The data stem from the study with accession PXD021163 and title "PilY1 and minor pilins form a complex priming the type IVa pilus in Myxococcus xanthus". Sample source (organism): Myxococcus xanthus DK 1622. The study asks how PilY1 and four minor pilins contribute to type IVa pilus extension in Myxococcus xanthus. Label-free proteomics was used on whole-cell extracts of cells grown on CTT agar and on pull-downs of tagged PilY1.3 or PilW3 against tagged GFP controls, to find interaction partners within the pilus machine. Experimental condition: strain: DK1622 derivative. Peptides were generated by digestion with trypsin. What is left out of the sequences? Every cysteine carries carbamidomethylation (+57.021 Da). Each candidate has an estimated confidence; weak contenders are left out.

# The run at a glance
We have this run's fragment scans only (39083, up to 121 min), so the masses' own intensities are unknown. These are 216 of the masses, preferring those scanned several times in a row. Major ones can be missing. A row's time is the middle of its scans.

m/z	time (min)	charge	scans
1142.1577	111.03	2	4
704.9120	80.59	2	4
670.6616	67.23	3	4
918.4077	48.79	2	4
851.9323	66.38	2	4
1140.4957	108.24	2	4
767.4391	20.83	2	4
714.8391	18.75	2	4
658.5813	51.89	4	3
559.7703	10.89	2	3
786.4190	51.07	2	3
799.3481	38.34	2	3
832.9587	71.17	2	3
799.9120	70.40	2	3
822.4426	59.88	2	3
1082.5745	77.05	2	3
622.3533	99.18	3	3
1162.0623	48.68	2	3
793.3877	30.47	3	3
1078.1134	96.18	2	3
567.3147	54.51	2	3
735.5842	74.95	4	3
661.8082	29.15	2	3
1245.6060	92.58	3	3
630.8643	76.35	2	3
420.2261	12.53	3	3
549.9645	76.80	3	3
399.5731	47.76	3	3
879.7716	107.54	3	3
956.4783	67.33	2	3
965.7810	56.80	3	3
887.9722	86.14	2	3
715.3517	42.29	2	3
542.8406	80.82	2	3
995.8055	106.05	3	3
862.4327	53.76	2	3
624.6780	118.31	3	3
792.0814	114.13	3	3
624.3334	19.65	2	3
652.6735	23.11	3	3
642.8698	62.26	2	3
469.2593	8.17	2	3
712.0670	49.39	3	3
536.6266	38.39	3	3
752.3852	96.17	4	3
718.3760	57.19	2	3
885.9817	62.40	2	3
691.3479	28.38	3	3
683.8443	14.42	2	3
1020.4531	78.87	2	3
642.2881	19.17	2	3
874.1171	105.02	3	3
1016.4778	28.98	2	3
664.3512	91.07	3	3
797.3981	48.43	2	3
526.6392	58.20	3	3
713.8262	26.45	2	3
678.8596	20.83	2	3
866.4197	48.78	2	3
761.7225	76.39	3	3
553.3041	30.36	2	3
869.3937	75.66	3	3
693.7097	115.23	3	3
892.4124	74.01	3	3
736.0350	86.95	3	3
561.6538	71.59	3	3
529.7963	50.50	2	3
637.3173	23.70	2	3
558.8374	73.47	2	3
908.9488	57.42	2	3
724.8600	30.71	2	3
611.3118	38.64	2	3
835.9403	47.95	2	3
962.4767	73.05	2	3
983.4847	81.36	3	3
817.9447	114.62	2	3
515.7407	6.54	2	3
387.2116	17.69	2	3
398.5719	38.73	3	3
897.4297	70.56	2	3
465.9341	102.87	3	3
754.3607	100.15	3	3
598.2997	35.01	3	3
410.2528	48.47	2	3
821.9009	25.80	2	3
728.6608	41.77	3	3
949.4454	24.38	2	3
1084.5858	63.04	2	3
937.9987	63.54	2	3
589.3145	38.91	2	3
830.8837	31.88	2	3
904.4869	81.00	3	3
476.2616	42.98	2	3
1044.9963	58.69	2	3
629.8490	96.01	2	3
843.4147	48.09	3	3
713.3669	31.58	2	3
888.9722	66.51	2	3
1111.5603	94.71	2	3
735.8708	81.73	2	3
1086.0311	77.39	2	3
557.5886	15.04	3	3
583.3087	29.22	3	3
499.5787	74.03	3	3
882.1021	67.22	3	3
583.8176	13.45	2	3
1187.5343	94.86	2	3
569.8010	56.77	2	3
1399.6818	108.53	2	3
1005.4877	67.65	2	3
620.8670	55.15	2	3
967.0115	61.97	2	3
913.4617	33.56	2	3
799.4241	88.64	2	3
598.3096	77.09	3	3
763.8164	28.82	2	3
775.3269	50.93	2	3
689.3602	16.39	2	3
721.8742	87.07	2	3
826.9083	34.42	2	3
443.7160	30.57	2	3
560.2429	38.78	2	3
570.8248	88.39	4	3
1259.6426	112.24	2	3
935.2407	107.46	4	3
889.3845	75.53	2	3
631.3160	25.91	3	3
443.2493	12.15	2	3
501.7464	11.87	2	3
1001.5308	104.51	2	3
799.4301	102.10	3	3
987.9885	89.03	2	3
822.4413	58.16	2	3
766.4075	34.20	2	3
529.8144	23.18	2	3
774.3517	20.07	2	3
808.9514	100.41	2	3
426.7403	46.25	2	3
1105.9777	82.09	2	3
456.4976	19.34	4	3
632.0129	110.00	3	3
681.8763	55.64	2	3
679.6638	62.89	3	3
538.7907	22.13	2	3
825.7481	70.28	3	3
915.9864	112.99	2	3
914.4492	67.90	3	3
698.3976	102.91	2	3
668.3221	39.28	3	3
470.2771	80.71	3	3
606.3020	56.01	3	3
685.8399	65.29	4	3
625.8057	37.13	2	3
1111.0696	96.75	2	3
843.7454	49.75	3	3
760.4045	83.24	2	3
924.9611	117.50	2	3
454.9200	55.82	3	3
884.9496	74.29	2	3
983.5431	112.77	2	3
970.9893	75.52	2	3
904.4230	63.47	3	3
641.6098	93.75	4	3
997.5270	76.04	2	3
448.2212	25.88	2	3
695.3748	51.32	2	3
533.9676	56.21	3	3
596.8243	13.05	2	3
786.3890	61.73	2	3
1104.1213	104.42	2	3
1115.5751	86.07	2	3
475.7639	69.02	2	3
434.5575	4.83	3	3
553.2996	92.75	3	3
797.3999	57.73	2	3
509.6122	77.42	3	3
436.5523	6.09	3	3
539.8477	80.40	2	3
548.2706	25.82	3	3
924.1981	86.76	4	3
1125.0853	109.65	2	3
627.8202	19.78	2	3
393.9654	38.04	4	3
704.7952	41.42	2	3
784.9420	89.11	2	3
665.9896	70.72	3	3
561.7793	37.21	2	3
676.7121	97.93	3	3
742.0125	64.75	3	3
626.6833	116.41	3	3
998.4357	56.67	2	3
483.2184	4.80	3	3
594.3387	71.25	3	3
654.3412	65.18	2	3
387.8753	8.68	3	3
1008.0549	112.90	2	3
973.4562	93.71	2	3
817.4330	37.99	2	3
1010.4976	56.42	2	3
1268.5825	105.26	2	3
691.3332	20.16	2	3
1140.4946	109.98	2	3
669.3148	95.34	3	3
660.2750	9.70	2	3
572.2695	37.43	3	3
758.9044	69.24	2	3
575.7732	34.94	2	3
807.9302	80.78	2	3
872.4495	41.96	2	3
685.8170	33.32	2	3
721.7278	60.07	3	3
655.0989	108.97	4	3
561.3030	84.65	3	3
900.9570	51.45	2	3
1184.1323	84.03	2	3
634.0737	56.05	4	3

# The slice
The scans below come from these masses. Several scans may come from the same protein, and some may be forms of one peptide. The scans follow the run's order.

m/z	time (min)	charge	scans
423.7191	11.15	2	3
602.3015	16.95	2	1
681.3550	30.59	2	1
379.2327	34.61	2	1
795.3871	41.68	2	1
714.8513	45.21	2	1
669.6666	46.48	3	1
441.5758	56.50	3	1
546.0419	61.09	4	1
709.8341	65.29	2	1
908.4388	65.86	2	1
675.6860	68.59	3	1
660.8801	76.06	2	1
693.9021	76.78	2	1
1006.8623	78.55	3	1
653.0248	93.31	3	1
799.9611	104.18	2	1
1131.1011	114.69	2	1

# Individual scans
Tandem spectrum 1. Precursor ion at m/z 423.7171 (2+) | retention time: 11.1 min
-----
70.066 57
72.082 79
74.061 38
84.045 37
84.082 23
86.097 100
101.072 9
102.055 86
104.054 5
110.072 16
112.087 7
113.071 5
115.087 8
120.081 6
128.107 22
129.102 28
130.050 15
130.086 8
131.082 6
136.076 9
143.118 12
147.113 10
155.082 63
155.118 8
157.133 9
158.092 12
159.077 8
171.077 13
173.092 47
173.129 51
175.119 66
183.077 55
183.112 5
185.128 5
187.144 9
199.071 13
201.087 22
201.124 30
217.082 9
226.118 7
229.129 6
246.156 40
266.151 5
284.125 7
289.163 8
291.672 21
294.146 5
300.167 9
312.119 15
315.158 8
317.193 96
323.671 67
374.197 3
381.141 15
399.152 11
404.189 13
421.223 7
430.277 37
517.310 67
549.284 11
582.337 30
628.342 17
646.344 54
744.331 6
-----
Likeliest peptide: EAESLAAR 90%
Protein: Acyl-CoA dehydrogenase (MXAN_3978, Q1D5B5)
Annotation: 84.045 immonium E-H2O | 86.097 immonium L/I | 102.055 a1+ | 112.087 immonium R-NH3 | 157.133 int. LA-CO | 158.092 y1-NH3+ | 173.092 a2+ | 173.129 int. SL-CO | 175.119 y1+ | 183.077 b2-H2O+ | 183.112 int. SL-H2O | 185.128 int. LA | 199.071 int. ES-H2O | 201.087 b2+ | 201.124 int. SL | 217.082 int. ES | 229.129 y2-NH3+ | 246.156 y2+ | 300.167 y3-NH3+ | 312.119 b3-H2O+ | 317.193 y3+ | 399.152 b4-H2O+ | 430.277 y4+ | 517.310 y5+ | 628.342 y6-H2O+

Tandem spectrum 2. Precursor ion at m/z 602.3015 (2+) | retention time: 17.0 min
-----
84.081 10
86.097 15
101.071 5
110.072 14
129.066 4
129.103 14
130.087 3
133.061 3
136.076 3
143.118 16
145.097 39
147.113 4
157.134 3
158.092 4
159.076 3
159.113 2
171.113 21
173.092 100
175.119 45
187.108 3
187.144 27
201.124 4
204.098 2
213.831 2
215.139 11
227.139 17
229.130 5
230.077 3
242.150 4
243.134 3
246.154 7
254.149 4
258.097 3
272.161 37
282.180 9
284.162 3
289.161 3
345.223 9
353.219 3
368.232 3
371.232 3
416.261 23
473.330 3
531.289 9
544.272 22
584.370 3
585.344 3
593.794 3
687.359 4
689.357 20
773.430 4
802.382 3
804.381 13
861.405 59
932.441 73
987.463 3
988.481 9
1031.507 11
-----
Likeliest peptide: TAVAGDSADAVAR 99%
Protein: Polyketide synthase type I (MXAN_4529, Q1D3S6)
Annotation: 101.071 int. AG-CO | 129.066 int. AG | 143.118 int. AV-CO | 145.097 a2+ | 158.092 y1-NH3+ | 159.076 int. SA | 171.113 int. AV | 173.092 b2+ | 175.119 y1+ | 229.130 y2-NH3+ | 242.150 int. AVA | 246.154 y2+ | 254.149 b3-H2O+ | 272.161 b3+ | 345.223 y3+ | 416.261 y4+ | 531.289 y5+ | 593.794 precursor-NH3++ | 689.357 y7+ | 804.381 y8+ | 861.405 y9+ | 932.441 y10+ | 1031.507 y11+

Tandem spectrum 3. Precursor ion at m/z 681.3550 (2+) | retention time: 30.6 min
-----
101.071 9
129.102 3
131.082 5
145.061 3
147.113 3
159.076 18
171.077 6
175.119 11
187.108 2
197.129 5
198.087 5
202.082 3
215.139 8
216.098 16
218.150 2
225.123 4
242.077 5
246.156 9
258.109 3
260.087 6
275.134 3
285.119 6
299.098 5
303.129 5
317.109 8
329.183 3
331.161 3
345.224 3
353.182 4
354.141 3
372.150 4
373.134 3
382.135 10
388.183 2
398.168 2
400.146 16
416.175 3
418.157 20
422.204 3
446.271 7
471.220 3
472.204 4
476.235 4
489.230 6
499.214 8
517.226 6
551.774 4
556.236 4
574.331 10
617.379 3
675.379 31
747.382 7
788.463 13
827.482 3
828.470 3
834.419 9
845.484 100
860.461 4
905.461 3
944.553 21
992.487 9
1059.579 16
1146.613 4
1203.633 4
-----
Likeliest peptide: TGGSDVGLTQTVAR 99%
Protein: Acyl-CoA dehydrogenase (MXAN_3978, Q1D5B5)
Annotation: 101.071 immonium Q | 131.082 a2+ | 145.061 int. GS | 159.076 b2+ | 175.119 y1+ | 197.129 int. LT-H2O | 198.087 b3-H2O+ | 202.082 int. GGS | 215.139 int. LT | 216.098 b3+ | 242.077 int. GSD-H2O | 246.156 y2+ | 260.087 int. GSD | 275.134 a4+ | 285.119 b4-H2O+ | 303.129 b4+ | 317.109 int. GGSD | 329.183 int. QTV | 331.161 int. TQT | 345.224 y3+ | 400.146 b5-H2O+ | 418.157 b5+ | 446.271 y4+ | 489.230 a6+ | 499.214 b6-H2O+ | 517.226 b6+ | 556.236 b7-H2O+ | 574.331 y5+ | 675.379 y6+ | 788.463 y7+ | 845.484 y8+ | 944.553 y9+ | 1059.579 y10+ | 1146.613 y11+ | 1203.633 y12+
Likely also present: ELQSASSAIEEAK/2 at m/z 681.84, with 147.113 y1+ | 218.150 y2+ | 476.235 y4+ | 834.419 y8+ | 905.461 y9+ | 992.487 y10+

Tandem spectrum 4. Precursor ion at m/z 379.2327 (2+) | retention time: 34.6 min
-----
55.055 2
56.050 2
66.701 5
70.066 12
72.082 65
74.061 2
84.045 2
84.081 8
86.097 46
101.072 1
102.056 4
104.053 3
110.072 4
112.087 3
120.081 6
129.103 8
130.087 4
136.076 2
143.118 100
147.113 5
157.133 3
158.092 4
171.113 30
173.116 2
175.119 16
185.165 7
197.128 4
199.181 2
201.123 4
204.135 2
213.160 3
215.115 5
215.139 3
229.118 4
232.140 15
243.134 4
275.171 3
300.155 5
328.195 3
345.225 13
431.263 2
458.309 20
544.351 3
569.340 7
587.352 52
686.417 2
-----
Likeliest peptide: AVELLGR 99%
Protein: Acyl-CoA dehydrogenase (MXAN_3978, Q1D5B5)
Annotation: 72.082 immonium V | 84.045 immonium E-H2O | 86.097 immonium L/I | 102.056 immonium E | 112.087 immonium R-NH3 | 143.118 a2+ | 158.092 y1-NH3+ | 171.113 b2+ | 175.119 y1+ | 201.123 int. VE-CO | 215.115 y2-NH3+ | 215.139 int. EL-CO | 229.118 int. VE | 232.140 y2+ | 243.134 int. EL | 300.155 b3+ | 328.195 y3-NH3+ | 345.225 y3+ | 458.309 y4+ | 569.340 y5-H2O+ | 587.352 y5+ | 686.417 y6+

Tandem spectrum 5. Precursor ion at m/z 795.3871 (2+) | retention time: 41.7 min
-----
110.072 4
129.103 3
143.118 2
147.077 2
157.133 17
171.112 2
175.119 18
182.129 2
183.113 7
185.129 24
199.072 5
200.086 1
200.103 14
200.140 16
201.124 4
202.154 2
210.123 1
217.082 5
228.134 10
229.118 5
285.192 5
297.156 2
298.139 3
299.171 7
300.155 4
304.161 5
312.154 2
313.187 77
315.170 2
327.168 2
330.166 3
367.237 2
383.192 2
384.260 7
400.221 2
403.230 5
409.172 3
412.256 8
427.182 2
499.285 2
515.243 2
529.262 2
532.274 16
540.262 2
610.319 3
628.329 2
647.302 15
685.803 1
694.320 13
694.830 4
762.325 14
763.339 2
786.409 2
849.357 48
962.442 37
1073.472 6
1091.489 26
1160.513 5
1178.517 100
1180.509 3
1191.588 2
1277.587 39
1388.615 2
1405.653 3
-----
Likeliest peptide: LAQVSELSDDEVER 99%
Protein: Polyketide synthase type I (MXAN_4529, Q1D3S6)
Annotation: 157.133 a2+ | 175.119 y1+ | 183.113 int. LS-H2O | 185.129 b2+ | 199.072 int. SE-H2O | 200.103 int. AQ | 200.140 int. QV-CO | 201.124 int. LS | 217.082 int. SE | 228.134 int. QV | 229.118 int. EV | 285.192 a3+ | 299.171 int. AQV | 304.161 y2+ | 312.154 int. SEL-H2O | 313.187 b3+ | 330.166 int. SEL | 384.260 a4+ | 403.230 y3+ | 412.256 b4+ | 499.285 b5+ | 515.243 y4-NH3+ | 532.274 y4+ | 610.319 b6-H2O+ | 628.329 b6+ | 647.302 y5+ | 694.320 y12-H2O++ | 762.325 y6+ | 849.357 y7+ | 962.442 y8+ | 1073.472 y9-H2O+ | 1091.489 y9+ | 1160.513 y10-H2O+ | 1178.517 y10+ | 1277.587 y11+ | 1388.615 y12-NH3+ | 1405.653 y12+

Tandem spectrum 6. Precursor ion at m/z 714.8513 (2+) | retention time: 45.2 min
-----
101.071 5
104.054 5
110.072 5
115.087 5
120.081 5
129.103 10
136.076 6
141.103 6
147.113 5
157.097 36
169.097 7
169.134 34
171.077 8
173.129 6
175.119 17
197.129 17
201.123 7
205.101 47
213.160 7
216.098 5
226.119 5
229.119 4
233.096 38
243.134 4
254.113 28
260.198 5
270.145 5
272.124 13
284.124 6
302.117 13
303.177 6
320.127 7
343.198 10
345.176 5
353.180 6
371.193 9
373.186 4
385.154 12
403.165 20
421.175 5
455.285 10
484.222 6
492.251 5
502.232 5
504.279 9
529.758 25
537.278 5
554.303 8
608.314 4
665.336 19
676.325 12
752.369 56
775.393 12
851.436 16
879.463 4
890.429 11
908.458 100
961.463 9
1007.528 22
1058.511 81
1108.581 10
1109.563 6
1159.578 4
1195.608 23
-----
Likeliest peptide: SSPVPADVGDLSER 99%
Protein: Polyketide synthase type I (MXAN_4529, Q1D3S6)
Annotation: 175.119 y1+ | 254.113 b3-H2O+ | 272.124 b3+ | 284.124 int. PAD | 343.198 a4+ | 353.180 b4-H2O+ | 371.193 b4+ | 373.186 y3-H2O+ | 504.279 y4+ | 529.758 y10++ | 676.325 y6+ | 775.393 y7+ | 890.429 y8+ | 961.463 y9+ | 1058.511 y10+
Likely also present: TMSTVGVSGAFSGAR/2 at m/z 714.35, with 233.096 b2+ | 303.177 y3+ | 320.127 b3+ | 421.175 b4+ | 537.278 y5+ | 608.314 y6+ | 665.336 y7+ | 752.369 y8+ | 851.436 y9+ | 908.458 y10+ | 1007.528 y11+ | 1108.581 y12+ | 1195.608 y13+

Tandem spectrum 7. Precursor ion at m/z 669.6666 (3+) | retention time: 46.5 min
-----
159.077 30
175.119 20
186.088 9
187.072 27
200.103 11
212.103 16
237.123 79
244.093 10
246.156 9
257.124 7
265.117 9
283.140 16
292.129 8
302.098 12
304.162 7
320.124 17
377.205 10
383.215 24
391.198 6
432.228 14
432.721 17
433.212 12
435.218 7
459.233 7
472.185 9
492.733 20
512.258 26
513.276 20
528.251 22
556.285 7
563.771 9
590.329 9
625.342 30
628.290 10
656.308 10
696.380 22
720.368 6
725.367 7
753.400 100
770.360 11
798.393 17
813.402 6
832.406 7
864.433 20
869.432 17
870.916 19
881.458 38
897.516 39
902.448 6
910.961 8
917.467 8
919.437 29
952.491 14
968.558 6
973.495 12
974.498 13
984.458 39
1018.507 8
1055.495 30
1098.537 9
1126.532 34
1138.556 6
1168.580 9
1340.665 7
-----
Likeliest peptide: DAGLRPCVDAAQGALEHAR 99%
Protein: Acyl-CoA dehydrogenase (MXAN_3978, Q1D5B5)
Annotation: 159.077 a2+ | 175.119 y1+ | 186.088 int. QG | 187.072 b2+ | 200.103 int. AQ | 244.093 b3+ | 246.156 y2+ | 257.124 int. AQG | 377.205 y7++ | 383.215 y3+ | 432.228 y8-H2O++ | 432.721 y8-NH3++ | 435.218 b8++ | 472.185 int. PCVD | 492.733 b9++ | 512.258 y4+ | 513.276 b5+ | 528.251 b10++ | 563.771 b11++ | 625.342 y5+ | 656.308 b13++ | 696.380 y6+ | 753.400 y7+ | 770.360 b7+ | 864.433 y8-NH3+ | 869.432 b8+ | 881.458 y8+ | 902.448 y17-NH3++ | 910.961 y17++ | 952.491 y9+ | 984.458 b9+ | 1055.495 b10+ | 1098.537 a11+ | 1126.532 b11+ | 1138.556 y11+

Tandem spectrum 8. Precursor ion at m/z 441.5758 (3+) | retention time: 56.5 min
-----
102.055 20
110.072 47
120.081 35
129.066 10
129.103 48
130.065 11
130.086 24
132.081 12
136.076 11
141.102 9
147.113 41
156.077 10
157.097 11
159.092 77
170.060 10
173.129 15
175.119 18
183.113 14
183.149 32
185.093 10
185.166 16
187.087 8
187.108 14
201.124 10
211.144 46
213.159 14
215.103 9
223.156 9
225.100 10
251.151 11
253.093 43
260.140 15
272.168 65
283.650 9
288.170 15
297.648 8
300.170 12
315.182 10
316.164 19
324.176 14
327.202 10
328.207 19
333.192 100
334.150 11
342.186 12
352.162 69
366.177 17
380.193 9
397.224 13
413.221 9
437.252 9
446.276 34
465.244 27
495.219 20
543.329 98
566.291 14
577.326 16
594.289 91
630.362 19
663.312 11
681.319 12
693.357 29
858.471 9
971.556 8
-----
Likeliest peptide: VDHIEVSPLWK 99%
Protein: Acyl-CoA dehydrogenase (MXAN_3978, Q1D5B5)
Annotation: 102.055 immonium E | 110.072 immonium H | 129.103 y1-H2O+ | 130.086 y1-NH3+ | 147.113 y1+ | 157.097 int. SP-CO | 159.092 immonium W | 183.149 int. PL-CO | 185.093 int. SP | 187.108 a2+ | 211.144 int. PL | 215.103 b2+ | 223.156 int. HI-CO | 225.100 int. DH-CO | 251.151 int. HI | 253.093 int. DH | 272.168 y4++ | 297.648 b5++ | 300.170 int. LW | 315.182 y2-H2O+ | 316.164 y2-NH3+ | 333.192 y2+ | 334.150 b3-H2O+ | 352.162 b3+ | 366.177 int. DHI | 380.193 int. HIE | 397.224 int. PLW | 437.252 a4+ | 446.276 y3+ | 465.244 b4+ | 495.219 int. DHIE | 543.329 y4+ | 566.291 a5+ | 594.289 b5+ | 630.362 y5+ | 693.357 b6+ | 858.471 y7+ | 971.556 y8+

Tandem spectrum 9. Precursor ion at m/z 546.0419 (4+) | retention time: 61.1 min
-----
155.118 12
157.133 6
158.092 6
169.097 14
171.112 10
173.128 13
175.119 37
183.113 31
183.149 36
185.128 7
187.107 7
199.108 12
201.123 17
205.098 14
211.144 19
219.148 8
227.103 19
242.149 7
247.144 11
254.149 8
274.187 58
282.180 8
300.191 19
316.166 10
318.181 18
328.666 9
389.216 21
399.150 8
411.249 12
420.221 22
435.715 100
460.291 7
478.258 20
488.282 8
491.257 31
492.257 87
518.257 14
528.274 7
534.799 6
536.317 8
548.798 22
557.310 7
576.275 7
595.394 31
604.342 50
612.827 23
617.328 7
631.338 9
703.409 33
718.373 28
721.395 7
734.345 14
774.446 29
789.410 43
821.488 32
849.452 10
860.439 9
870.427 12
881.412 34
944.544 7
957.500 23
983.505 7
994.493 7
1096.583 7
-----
Likeliest peptide: RFASHGVDLIQPAASLEDVR 99%
Protein: Acyl-CoA dehydrogenase (MXAN_3978, Q1D5B5)
Annotation: 158.092 y1-NH3+ | 169.097 int. PA | 173.128 int. SL-CO | 175.119 y1+ | 183.113 int. SL-H2O | 201.123 int. SL | 242.149 int. IQ | 274.187 y2+ | 328.666 b6++ | 389.216 y3+ | 435.715 b8++ | 492.257 b9++ | 518.257 y4+ | 548.798 b10++ | 612.827 b11++ | 631.338 y5+ | 718.373 y6+ | 789.410 y7+ | 860.439 y8+ | 870.427 b8+ | 957.500 y9+ | 983.505 b9+ | 1096.583 b10+

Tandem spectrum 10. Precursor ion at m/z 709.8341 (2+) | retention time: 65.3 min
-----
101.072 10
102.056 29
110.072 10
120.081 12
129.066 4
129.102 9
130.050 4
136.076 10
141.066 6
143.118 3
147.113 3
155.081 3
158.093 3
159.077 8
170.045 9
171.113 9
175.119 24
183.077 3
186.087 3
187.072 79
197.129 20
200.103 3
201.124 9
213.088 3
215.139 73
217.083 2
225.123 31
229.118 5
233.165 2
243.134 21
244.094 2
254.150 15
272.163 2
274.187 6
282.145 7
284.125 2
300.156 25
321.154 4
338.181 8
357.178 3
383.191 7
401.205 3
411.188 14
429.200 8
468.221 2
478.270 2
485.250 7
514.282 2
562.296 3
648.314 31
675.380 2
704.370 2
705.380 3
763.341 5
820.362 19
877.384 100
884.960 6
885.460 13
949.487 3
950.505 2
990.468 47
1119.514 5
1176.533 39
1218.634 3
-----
Likeliest peptide: ELGELGGDYFYR 99%
Protein: Acyl-CoA dehydrogenase (MXAN_3978, Q1D5B5)
Annotation: 102.056 a1+ | 120.081 immonium F | 136.076 immonium Y | 143.118 int. LG-CO | 158.093 y1-NH3+ | 159.077 int. GE-CO | 171.113 int. LG | 175.119 y1+ | 187.072 int. GE | 215.139 a2+ | 225.123 b2-H2O+ | 243.134 b2+ | 272.163 a3+ | 282.145 b3-H2O+ | 300.156 b3+ | 321.154 y2-NH3+ | 338.181 y2+ | 357.178 int. GELG | 401.205 a4+ | 411.188 b4-H2O+ | 429.200 b4+ | 468.221 y3-NH3+ | 485.250 y3+ | 648.314 y4+ | 763.341 y5+ | 820.362 y6+ | 877.384 y7+ | 990.468 y8+ | 1119.514 y9+ | 1176.533 y10+

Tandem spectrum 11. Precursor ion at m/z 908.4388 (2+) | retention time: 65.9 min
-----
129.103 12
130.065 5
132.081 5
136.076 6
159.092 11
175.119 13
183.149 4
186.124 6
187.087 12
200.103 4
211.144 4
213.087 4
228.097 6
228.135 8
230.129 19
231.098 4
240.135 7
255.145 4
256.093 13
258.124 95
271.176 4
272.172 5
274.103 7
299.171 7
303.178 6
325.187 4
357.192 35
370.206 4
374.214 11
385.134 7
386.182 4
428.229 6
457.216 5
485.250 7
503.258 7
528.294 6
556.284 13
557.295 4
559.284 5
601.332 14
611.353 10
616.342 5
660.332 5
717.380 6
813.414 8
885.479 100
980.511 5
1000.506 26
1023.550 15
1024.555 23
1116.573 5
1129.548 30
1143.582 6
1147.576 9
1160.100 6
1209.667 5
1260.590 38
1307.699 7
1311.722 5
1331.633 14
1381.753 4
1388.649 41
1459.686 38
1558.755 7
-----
Likeliest peptide: AWVAGAMEDPATLEAGAR 99%
Protein: Acyl-CoA dehydrogenase (MXAN_3978, Q1D5B5)
Annotation: 159.092 immonium W | 175.119 y1+ | 200.103 int. AGA | 213.087 int. DP | 228.135 int. VAG | 230.129 a2+ | 258.124 b2+ | 299.171 int. VAGA | 303.178 y3+ | 357.192 b3+ | 374.214 y4+ | 428.229 b4+ | 485.250 b5+ | 503.258 y5+ | 528.294 a6+ | 556.284 b6+ | 616.342 y6+ | 885.479 y9+ | 1000.506 y10+ | 1129.548 y11+ | 1260.590 y12+ | 1331.633 y13+ | 1388.649 y14+ | 1459.686 y15+ | 1558.755 y16+

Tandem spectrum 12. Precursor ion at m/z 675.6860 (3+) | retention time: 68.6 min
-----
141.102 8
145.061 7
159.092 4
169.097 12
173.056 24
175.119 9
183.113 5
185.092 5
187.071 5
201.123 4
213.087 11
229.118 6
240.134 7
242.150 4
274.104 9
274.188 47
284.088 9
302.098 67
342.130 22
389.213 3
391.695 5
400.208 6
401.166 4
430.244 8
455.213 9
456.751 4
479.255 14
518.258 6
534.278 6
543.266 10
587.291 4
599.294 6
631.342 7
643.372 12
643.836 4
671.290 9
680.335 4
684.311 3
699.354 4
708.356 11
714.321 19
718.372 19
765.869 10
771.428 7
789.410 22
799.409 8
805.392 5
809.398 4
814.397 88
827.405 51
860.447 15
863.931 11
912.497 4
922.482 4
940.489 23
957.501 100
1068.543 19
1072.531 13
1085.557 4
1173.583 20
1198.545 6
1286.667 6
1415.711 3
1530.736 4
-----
Against scan 9, the neutral mass is about 156.10 Da lighter. The peaks in common include scan 9's y2+, y3+, y4+, y5+, y6+, y7+, y8+ and y9+. Shifted by that mass: scan 9's b8+ to 714.321 (b7+ here), b9+ to 827.405 (b8+ here), b10+ to 940.489 (b9+ here).
Likeliest peptide: FASHGVDLIQPAASLEDVR 99%
Protein: Acyl-CoA dehydrogenase (MXAN_3978, Q1D5B5)
Annotation: 141.102 int. PA-CO | 169.097 int. PA | 175.119 y1+ | 183.113 int. SL-H2O | 201.123 int. SL | 229.118 int. DL | 240.134 int. PAA | 242.150 int. IQ | 274.188 y2+ | 389.213 y3+ | 479.255 y9++ | 518.258 y4+ | 534.278 y10-H2O++ | 599.294 b6+ | 631.342 y5+ | 714.321 b7+ | 718.372 y6+ | 789.410 y7+ | 799.409 a8+ | 809.398 b8-H2O+ | 827.405 b8+ | 860.447 y8+ | 912.497 a9+ | 922.482 b9-H2O+ | 940.489 b9+ | 957.501 y9+ | 1068.543 b10+ | 1085.557 y10+
Likely also present: DGEVPDELTDWQGRPWK/3 at m/z 676.65, with 173.056 b2+ | 302.098 b3+ | 401.166 b4+ | 430.244 y3+ | 643.372 y5+ | 771.428 y6+ | 1072.531 y8+ | 1173.583 y9+ | 1286.667 y10+ | 1415.711 y11+ | 1530.736 y12+

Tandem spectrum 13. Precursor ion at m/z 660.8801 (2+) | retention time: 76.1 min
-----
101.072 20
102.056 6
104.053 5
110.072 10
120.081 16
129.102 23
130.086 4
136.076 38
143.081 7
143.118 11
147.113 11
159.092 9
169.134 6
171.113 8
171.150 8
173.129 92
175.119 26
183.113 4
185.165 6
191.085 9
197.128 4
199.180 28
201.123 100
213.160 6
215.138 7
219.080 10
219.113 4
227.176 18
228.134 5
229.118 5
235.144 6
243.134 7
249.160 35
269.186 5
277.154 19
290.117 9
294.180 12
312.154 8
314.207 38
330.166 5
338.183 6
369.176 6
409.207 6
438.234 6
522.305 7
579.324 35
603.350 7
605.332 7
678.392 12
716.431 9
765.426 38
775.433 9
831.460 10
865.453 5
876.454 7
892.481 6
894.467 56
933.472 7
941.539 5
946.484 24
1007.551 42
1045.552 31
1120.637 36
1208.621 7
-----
Likeliest peptide: TVLLESVGALYR 99%
Protein: Polyketide synthase type I (MXAN_4529, Q1D3S6)
Annotation: 102.056 immonium E | 136.076 immonium Y | 173.129 a2+ | 175.119 y1+ | 183.113 b2-H2O+ | 185.165 int. VL-CO | 199.180 int. LL-CO | 201.123 b2+ | 213.160 int. VL | 215.138 int. LE-CO | 227.176 int. LL | 228.134 int. VGA | 243.134 int. LE | 312.154 int. LES-H2O | 314.207 b3+ | 330.166 int. LES | 338.183 y2+ | 522.305 y4+ | 579.324 y5+ | 678.392 y6+ | 765.426 y7+ | 876.454 y8-H2O+ | 894.467 y8+ | 1007.551 y9+ | 1120.637 y10+
Likely also present: IYVDDLVESIR/2 at m/z 661.35, with 277.154 b2+ | 603.350 y5+ | 716.431 y6+ | 831.460 y7+ | 946.484 y8+ | 1045.552 y9+ | 1208.621 y10+

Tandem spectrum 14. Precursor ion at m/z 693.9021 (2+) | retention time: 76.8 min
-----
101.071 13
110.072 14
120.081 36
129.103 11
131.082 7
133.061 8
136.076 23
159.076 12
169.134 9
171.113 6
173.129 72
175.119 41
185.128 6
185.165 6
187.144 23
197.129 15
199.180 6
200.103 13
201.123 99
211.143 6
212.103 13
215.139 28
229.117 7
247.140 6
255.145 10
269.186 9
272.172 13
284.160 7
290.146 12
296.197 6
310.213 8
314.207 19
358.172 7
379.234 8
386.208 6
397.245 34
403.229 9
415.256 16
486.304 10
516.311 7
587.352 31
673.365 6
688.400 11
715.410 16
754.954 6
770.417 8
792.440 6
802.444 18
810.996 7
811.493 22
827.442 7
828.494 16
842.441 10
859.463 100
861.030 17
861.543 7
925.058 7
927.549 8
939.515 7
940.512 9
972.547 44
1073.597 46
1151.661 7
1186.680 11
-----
Likeliest peptide: SLLTLGNTALIDR 99%
Protein: Acyl-CoA dehydrogenase (MXAN_3978, Q1D5B5)
Annotation: 171.113 int. LG | 173.129 a2+ | 175.119 y1+ | 185.128 int. AL | 187.144 int. LT-CO | 197.129 int. LT-H2O | 201.123 b2+ | 215.139 int. LT | 229.117 int. ID | 290.146 y2+ | 296.197 b3-H2O+ | 314.207 b3+ | 386.208 y3-NH3+ | 397.245 b4-H2O+ | 403.229 y3+ | 415.256 b4+ | 516.311 y4+ | 587.352 y5+ | 688.400 y6+ | 802.444 y7+ | 842.441 y8-NH3+ | 859.463 y8+ | 972.547 y9+ | 1073.597 y10+ | 1186.680 y11+
Likely also present: ASAQVLVRDPLVLQTTLPR/3 at m/z 693.08, with 159.076 b2+ | 272.172 y2+ | 358.172 b4+ | 486.304 y4+ | 715.410 y6+ | 828.494 y7+

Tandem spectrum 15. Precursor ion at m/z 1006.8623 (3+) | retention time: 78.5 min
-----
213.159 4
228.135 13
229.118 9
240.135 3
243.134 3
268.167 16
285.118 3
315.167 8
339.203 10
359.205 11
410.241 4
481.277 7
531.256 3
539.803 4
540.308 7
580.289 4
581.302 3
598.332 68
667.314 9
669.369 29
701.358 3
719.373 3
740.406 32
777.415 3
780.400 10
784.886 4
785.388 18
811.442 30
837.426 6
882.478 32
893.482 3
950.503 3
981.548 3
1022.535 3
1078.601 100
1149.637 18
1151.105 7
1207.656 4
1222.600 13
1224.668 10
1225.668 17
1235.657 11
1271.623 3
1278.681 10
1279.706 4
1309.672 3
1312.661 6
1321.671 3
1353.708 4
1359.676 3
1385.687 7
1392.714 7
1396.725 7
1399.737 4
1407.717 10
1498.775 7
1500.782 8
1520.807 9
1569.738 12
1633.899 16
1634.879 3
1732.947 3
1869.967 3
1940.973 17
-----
Likeliest peptide: GAVSSFGISGTNAHVILEEAPVAAAAPAAPSR 99%
Protein: Polyketide synthase type I (MXAN_4529, Q1D3S6)
Annotation: 213.159 int. VI | 228.135 b3+ | 240.135 int. AAP | 243.134 int. LE | 268.167 int. APV | 315.167 b4+ | 339.203 int. APVA | 359.205 y3+ | 410.241 int. PVAAA | 481.277 int. PVAAAA | 531.256 b6-H2O+ | 539.803 y12++ | 581.302 y6-NH3+ | 598.332 y6+ | 669.369 y7+ | 701.358 b8-H2O+ | 719.373 b8+ | 740.406 y8+ | 811.442 y9+ | 882.478 y10+ | 981.548 y11+ | 1078.601 y12+ | 1149.637 y13+ | 1235.657 y26++ | 1278.681 y14+ | 1321.671 b29-H2O++ | 1385.687 b15+ | 1407.717 y15+ | 1498.775 b16+ | 1520.807 y16+ | 1633.899 y17+ | 1732.947 y18+ | 1940.973 b20+

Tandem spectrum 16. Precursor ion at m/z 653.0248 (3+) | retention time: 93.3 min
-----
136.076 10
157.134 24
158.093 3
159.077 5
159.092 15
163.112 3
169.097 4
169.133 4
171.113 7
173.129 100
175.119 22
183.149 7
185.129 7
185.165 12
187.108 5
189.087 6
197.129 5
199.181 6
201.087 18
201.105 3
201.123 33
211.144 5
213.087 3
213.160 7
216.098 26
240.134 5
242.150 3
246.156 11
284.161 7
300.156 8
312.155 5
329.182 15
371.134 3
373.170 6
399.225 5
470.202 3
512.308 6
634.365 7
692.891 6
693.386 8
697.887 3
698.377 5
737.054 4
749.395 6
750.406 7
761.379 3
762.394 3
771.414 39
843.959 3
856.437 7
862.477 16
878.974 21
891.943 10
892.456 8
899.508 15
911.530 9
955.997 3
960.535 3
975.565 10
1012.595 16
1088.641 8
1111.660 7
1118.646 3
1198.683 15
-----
Likeliest peptide: TVASVDWSVLKPIWEAR 99%
Protein: Polyketide synthase type I (MXAN_4529, Q1D3S6)
Annotation: 158.093 y1-NH3+ | 159.077 int. AS | 159.092 immonium W | 169.097 int. SV-H2O | 171.113 int. VA | 173.129 a2+ | 175.119 y1+ | 183.149 int. PI-CO | 185.165 int. VL-CO | 187.108 int. SV | 201.087 int. EA | 201.123 b2+ | 211.144 int. PI | 213.160 int. VL | 246.156 y2+ | 373.170 int. ASVD | 692.891 y11++ | 693.386 y11++ iso1 | 750.406 y12++ | 771.414 y6+ | 878.974 y15++ | 899.508 y7+ | 1012.595 y8+ | 1111.660 y9+ | 1198.683 y10+

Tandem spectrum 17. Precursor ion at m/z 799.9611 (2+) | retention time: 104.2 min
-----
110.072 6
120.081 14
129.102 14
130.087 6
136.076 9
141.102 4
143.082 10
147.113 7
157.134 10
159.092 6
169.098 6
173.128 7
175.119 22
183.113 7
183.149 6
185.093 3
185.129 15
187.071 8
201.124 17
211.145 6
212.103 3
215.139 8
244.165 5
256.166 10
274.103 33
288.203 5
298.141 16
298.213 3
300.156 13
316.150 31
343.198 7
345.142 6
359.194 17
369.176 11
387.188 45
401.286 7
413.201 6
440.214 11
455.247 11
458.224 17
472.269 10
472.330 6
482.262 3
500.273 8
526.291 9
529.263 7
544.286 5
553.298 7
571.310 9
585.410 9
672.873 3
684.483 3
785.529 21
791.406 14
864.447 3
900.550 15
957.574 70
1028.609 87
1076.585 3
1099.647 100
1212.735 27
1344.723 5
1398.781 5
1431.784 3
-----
Likeliest peptide: LSDALAAGDTVLALIR 99%
Protein: Polyketide synthase type I (MXAN_4529, Q1D3S6)
Annotation: 143.082 int. AA | 157.134 int. AL-CO | 173.128 a2+ | 175.119 y1+ | 183.113 b2-H2O+ | 185.129 int. AL | 187.071 int. DA | 201.124 b2+ | 256.166 int. ALA | 274.103 int. SDA | 288.203 y2+ | 298.141 b3-H2O+ | 298.213 int. LAL | 300.156 int. DAL | 316.150 b3+ | 345.142 int. AGDT | 359.194 a4+ | 369.176 b4-H2O+ | 387.188 b4+ | 401.286 y3+ | 472.330 y4+ | 482.262 b5-H2O+ | 500.273 b5+ | 553.298 b6-H2O+ | 571.310 b6+ | 585.410 y5+ | 684.483 y6+ | 785.529 y7+ | 900.550 y8+ | 957.574 y9+ | 1028.609 y10+ | 1099.647 y11+ | 1212.735 y12+

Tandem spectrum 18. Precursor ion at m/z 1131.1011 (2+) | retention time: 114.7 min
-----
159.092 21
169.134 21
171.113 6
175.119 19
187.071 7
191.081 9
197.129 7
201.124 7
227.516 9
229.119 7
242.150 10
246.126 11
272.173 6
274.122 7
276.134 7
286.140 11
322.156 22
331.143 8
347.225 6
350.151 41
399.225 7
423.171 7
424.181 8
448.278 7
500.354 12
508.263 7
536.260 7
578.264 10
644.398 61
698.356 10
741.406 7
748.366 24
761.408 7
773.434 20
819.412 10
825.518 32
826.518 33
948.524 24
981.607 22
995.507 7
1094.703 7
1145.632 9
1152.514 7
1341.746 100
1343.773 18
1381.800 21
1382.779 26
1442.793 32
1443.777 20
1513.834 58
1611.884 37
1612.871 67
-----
Likeliest peptide: YWLDAVATPVAAMVEPVTSLK 99%
Protein: Polyketide synthase type I (MXAN_4529, Q1D3S6)
Annotation: 159.092 immonium W | 169.134 int. PV-CO | 171.113 int. AV | 187.071 int. DA | 197.129 int. PV | 201.124 int. VT | 229.119 int. LD | 242.150 int. AVA | 274.122 int. AAM | 286.140 int. DAV | 322.156 a2+ | 347.225 y3+ | 350.151 b2+ | 399.225 int. LDAV | 448.278 y4+ | 578.264 b4+ | 644.398 y6+ | 748.366 b6+ | 773.434 y7+ | 819.412 b7+ | 1145.632 y11+ | 1341.746 y13+ | 1442.793 y14+ | 1513.834 y15+ | 1612.871 y16+

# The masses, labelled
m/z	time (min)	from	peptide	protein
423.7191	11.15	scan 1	EAESLAAR	Acyl-CoA dehydrogenase (Q1D5B5)
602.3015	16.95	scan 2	TAVAGDSADAVAR	Polyketide synthase type I (Q1D3S6)
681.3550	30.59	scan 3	TGGSDVGLTQTVAR	Acyl-CoA dehydrogenase (Q1D5B5)
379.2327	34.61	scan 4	AVELLGR	Acyl-CoA dehydrogenase (Q1D5B5)
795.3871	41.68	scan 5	LAQVSELSDDEVER	Polyketide synthase type I (Q1D3S6)
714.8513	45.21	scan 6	SSPVPADVGDLSER	Polyketide synthase type I (Q1D3S6)
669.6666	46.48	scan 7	DAGLRPCVDAAQGALEHAR	Acyl-CoA dehydrogenase (Q1D5B5)
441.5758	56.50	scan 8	VDHIEVSPLWK	Acyl-CoA dehydrogenase (Q1D5B5)
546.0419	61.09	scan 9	RFASHGVDLIQPAASLEDVR	Acyl-CoA dehydrogenase (Q1D5B5)
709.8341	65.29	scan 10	ELGELGGDYFYR	Acyl-CoA dehydrogenase (Q1D5B5)
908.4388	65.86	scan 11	AWVAGAMEDPATLEAGAR	Acyl-CoA dehydrogenase (Q1D5B5)
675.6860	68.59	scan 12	FASHGVDLIQPAASLEDVR	Acyl-CoA dehydrogenase (Q1D5B5)
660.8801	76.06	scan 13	TVLLESVGALYR	Polyketide synthase type I (Q1D3S6)
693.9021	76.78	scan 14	SLLTLGNTALIDR	Acyl-CoA dehydrogenase (Q1D5B5)
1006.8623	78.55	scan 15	GAVSSFGISGTNAHVILEEAPVAAAAPAAPSR	Polyketide synthase type I (Q1D3S6)
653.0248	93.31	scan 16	TVASVDWSVLKPIWEAR	Polyketide synthase type I (Q1D3S6)
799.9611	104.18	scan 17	LSDALAAGDTVLALIR	Polyketide synthase type I (Q1D3S6)
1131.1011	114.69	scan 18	YWLDAVATPVAAMVEPVTSLK	Polyketide synthase type I (Q1D3S6)

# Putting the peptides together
- Scans 1, 3, 4, 7, 8, 9, 10, 11, 12 and 14: 10 peptides of Acyl-CoA dehydrogenase (MXAN_3978, Q1D5B5). These scans cover residues 42-53, 75-93, 140-152, 176-189, 351-357, 458-494 and 531-550 of its 553 residues.
- Scans 2, 5, 6, 13, 15, 16, 17 and 18: 8 peptides of Polyketide synthase type I (MXAN_4529, Q1D3S6). These scans cover residues 282-297, 443-474, 526-538, 865-876, 906-926, 1679-1695 and 1828-1855 of its 1862 residues.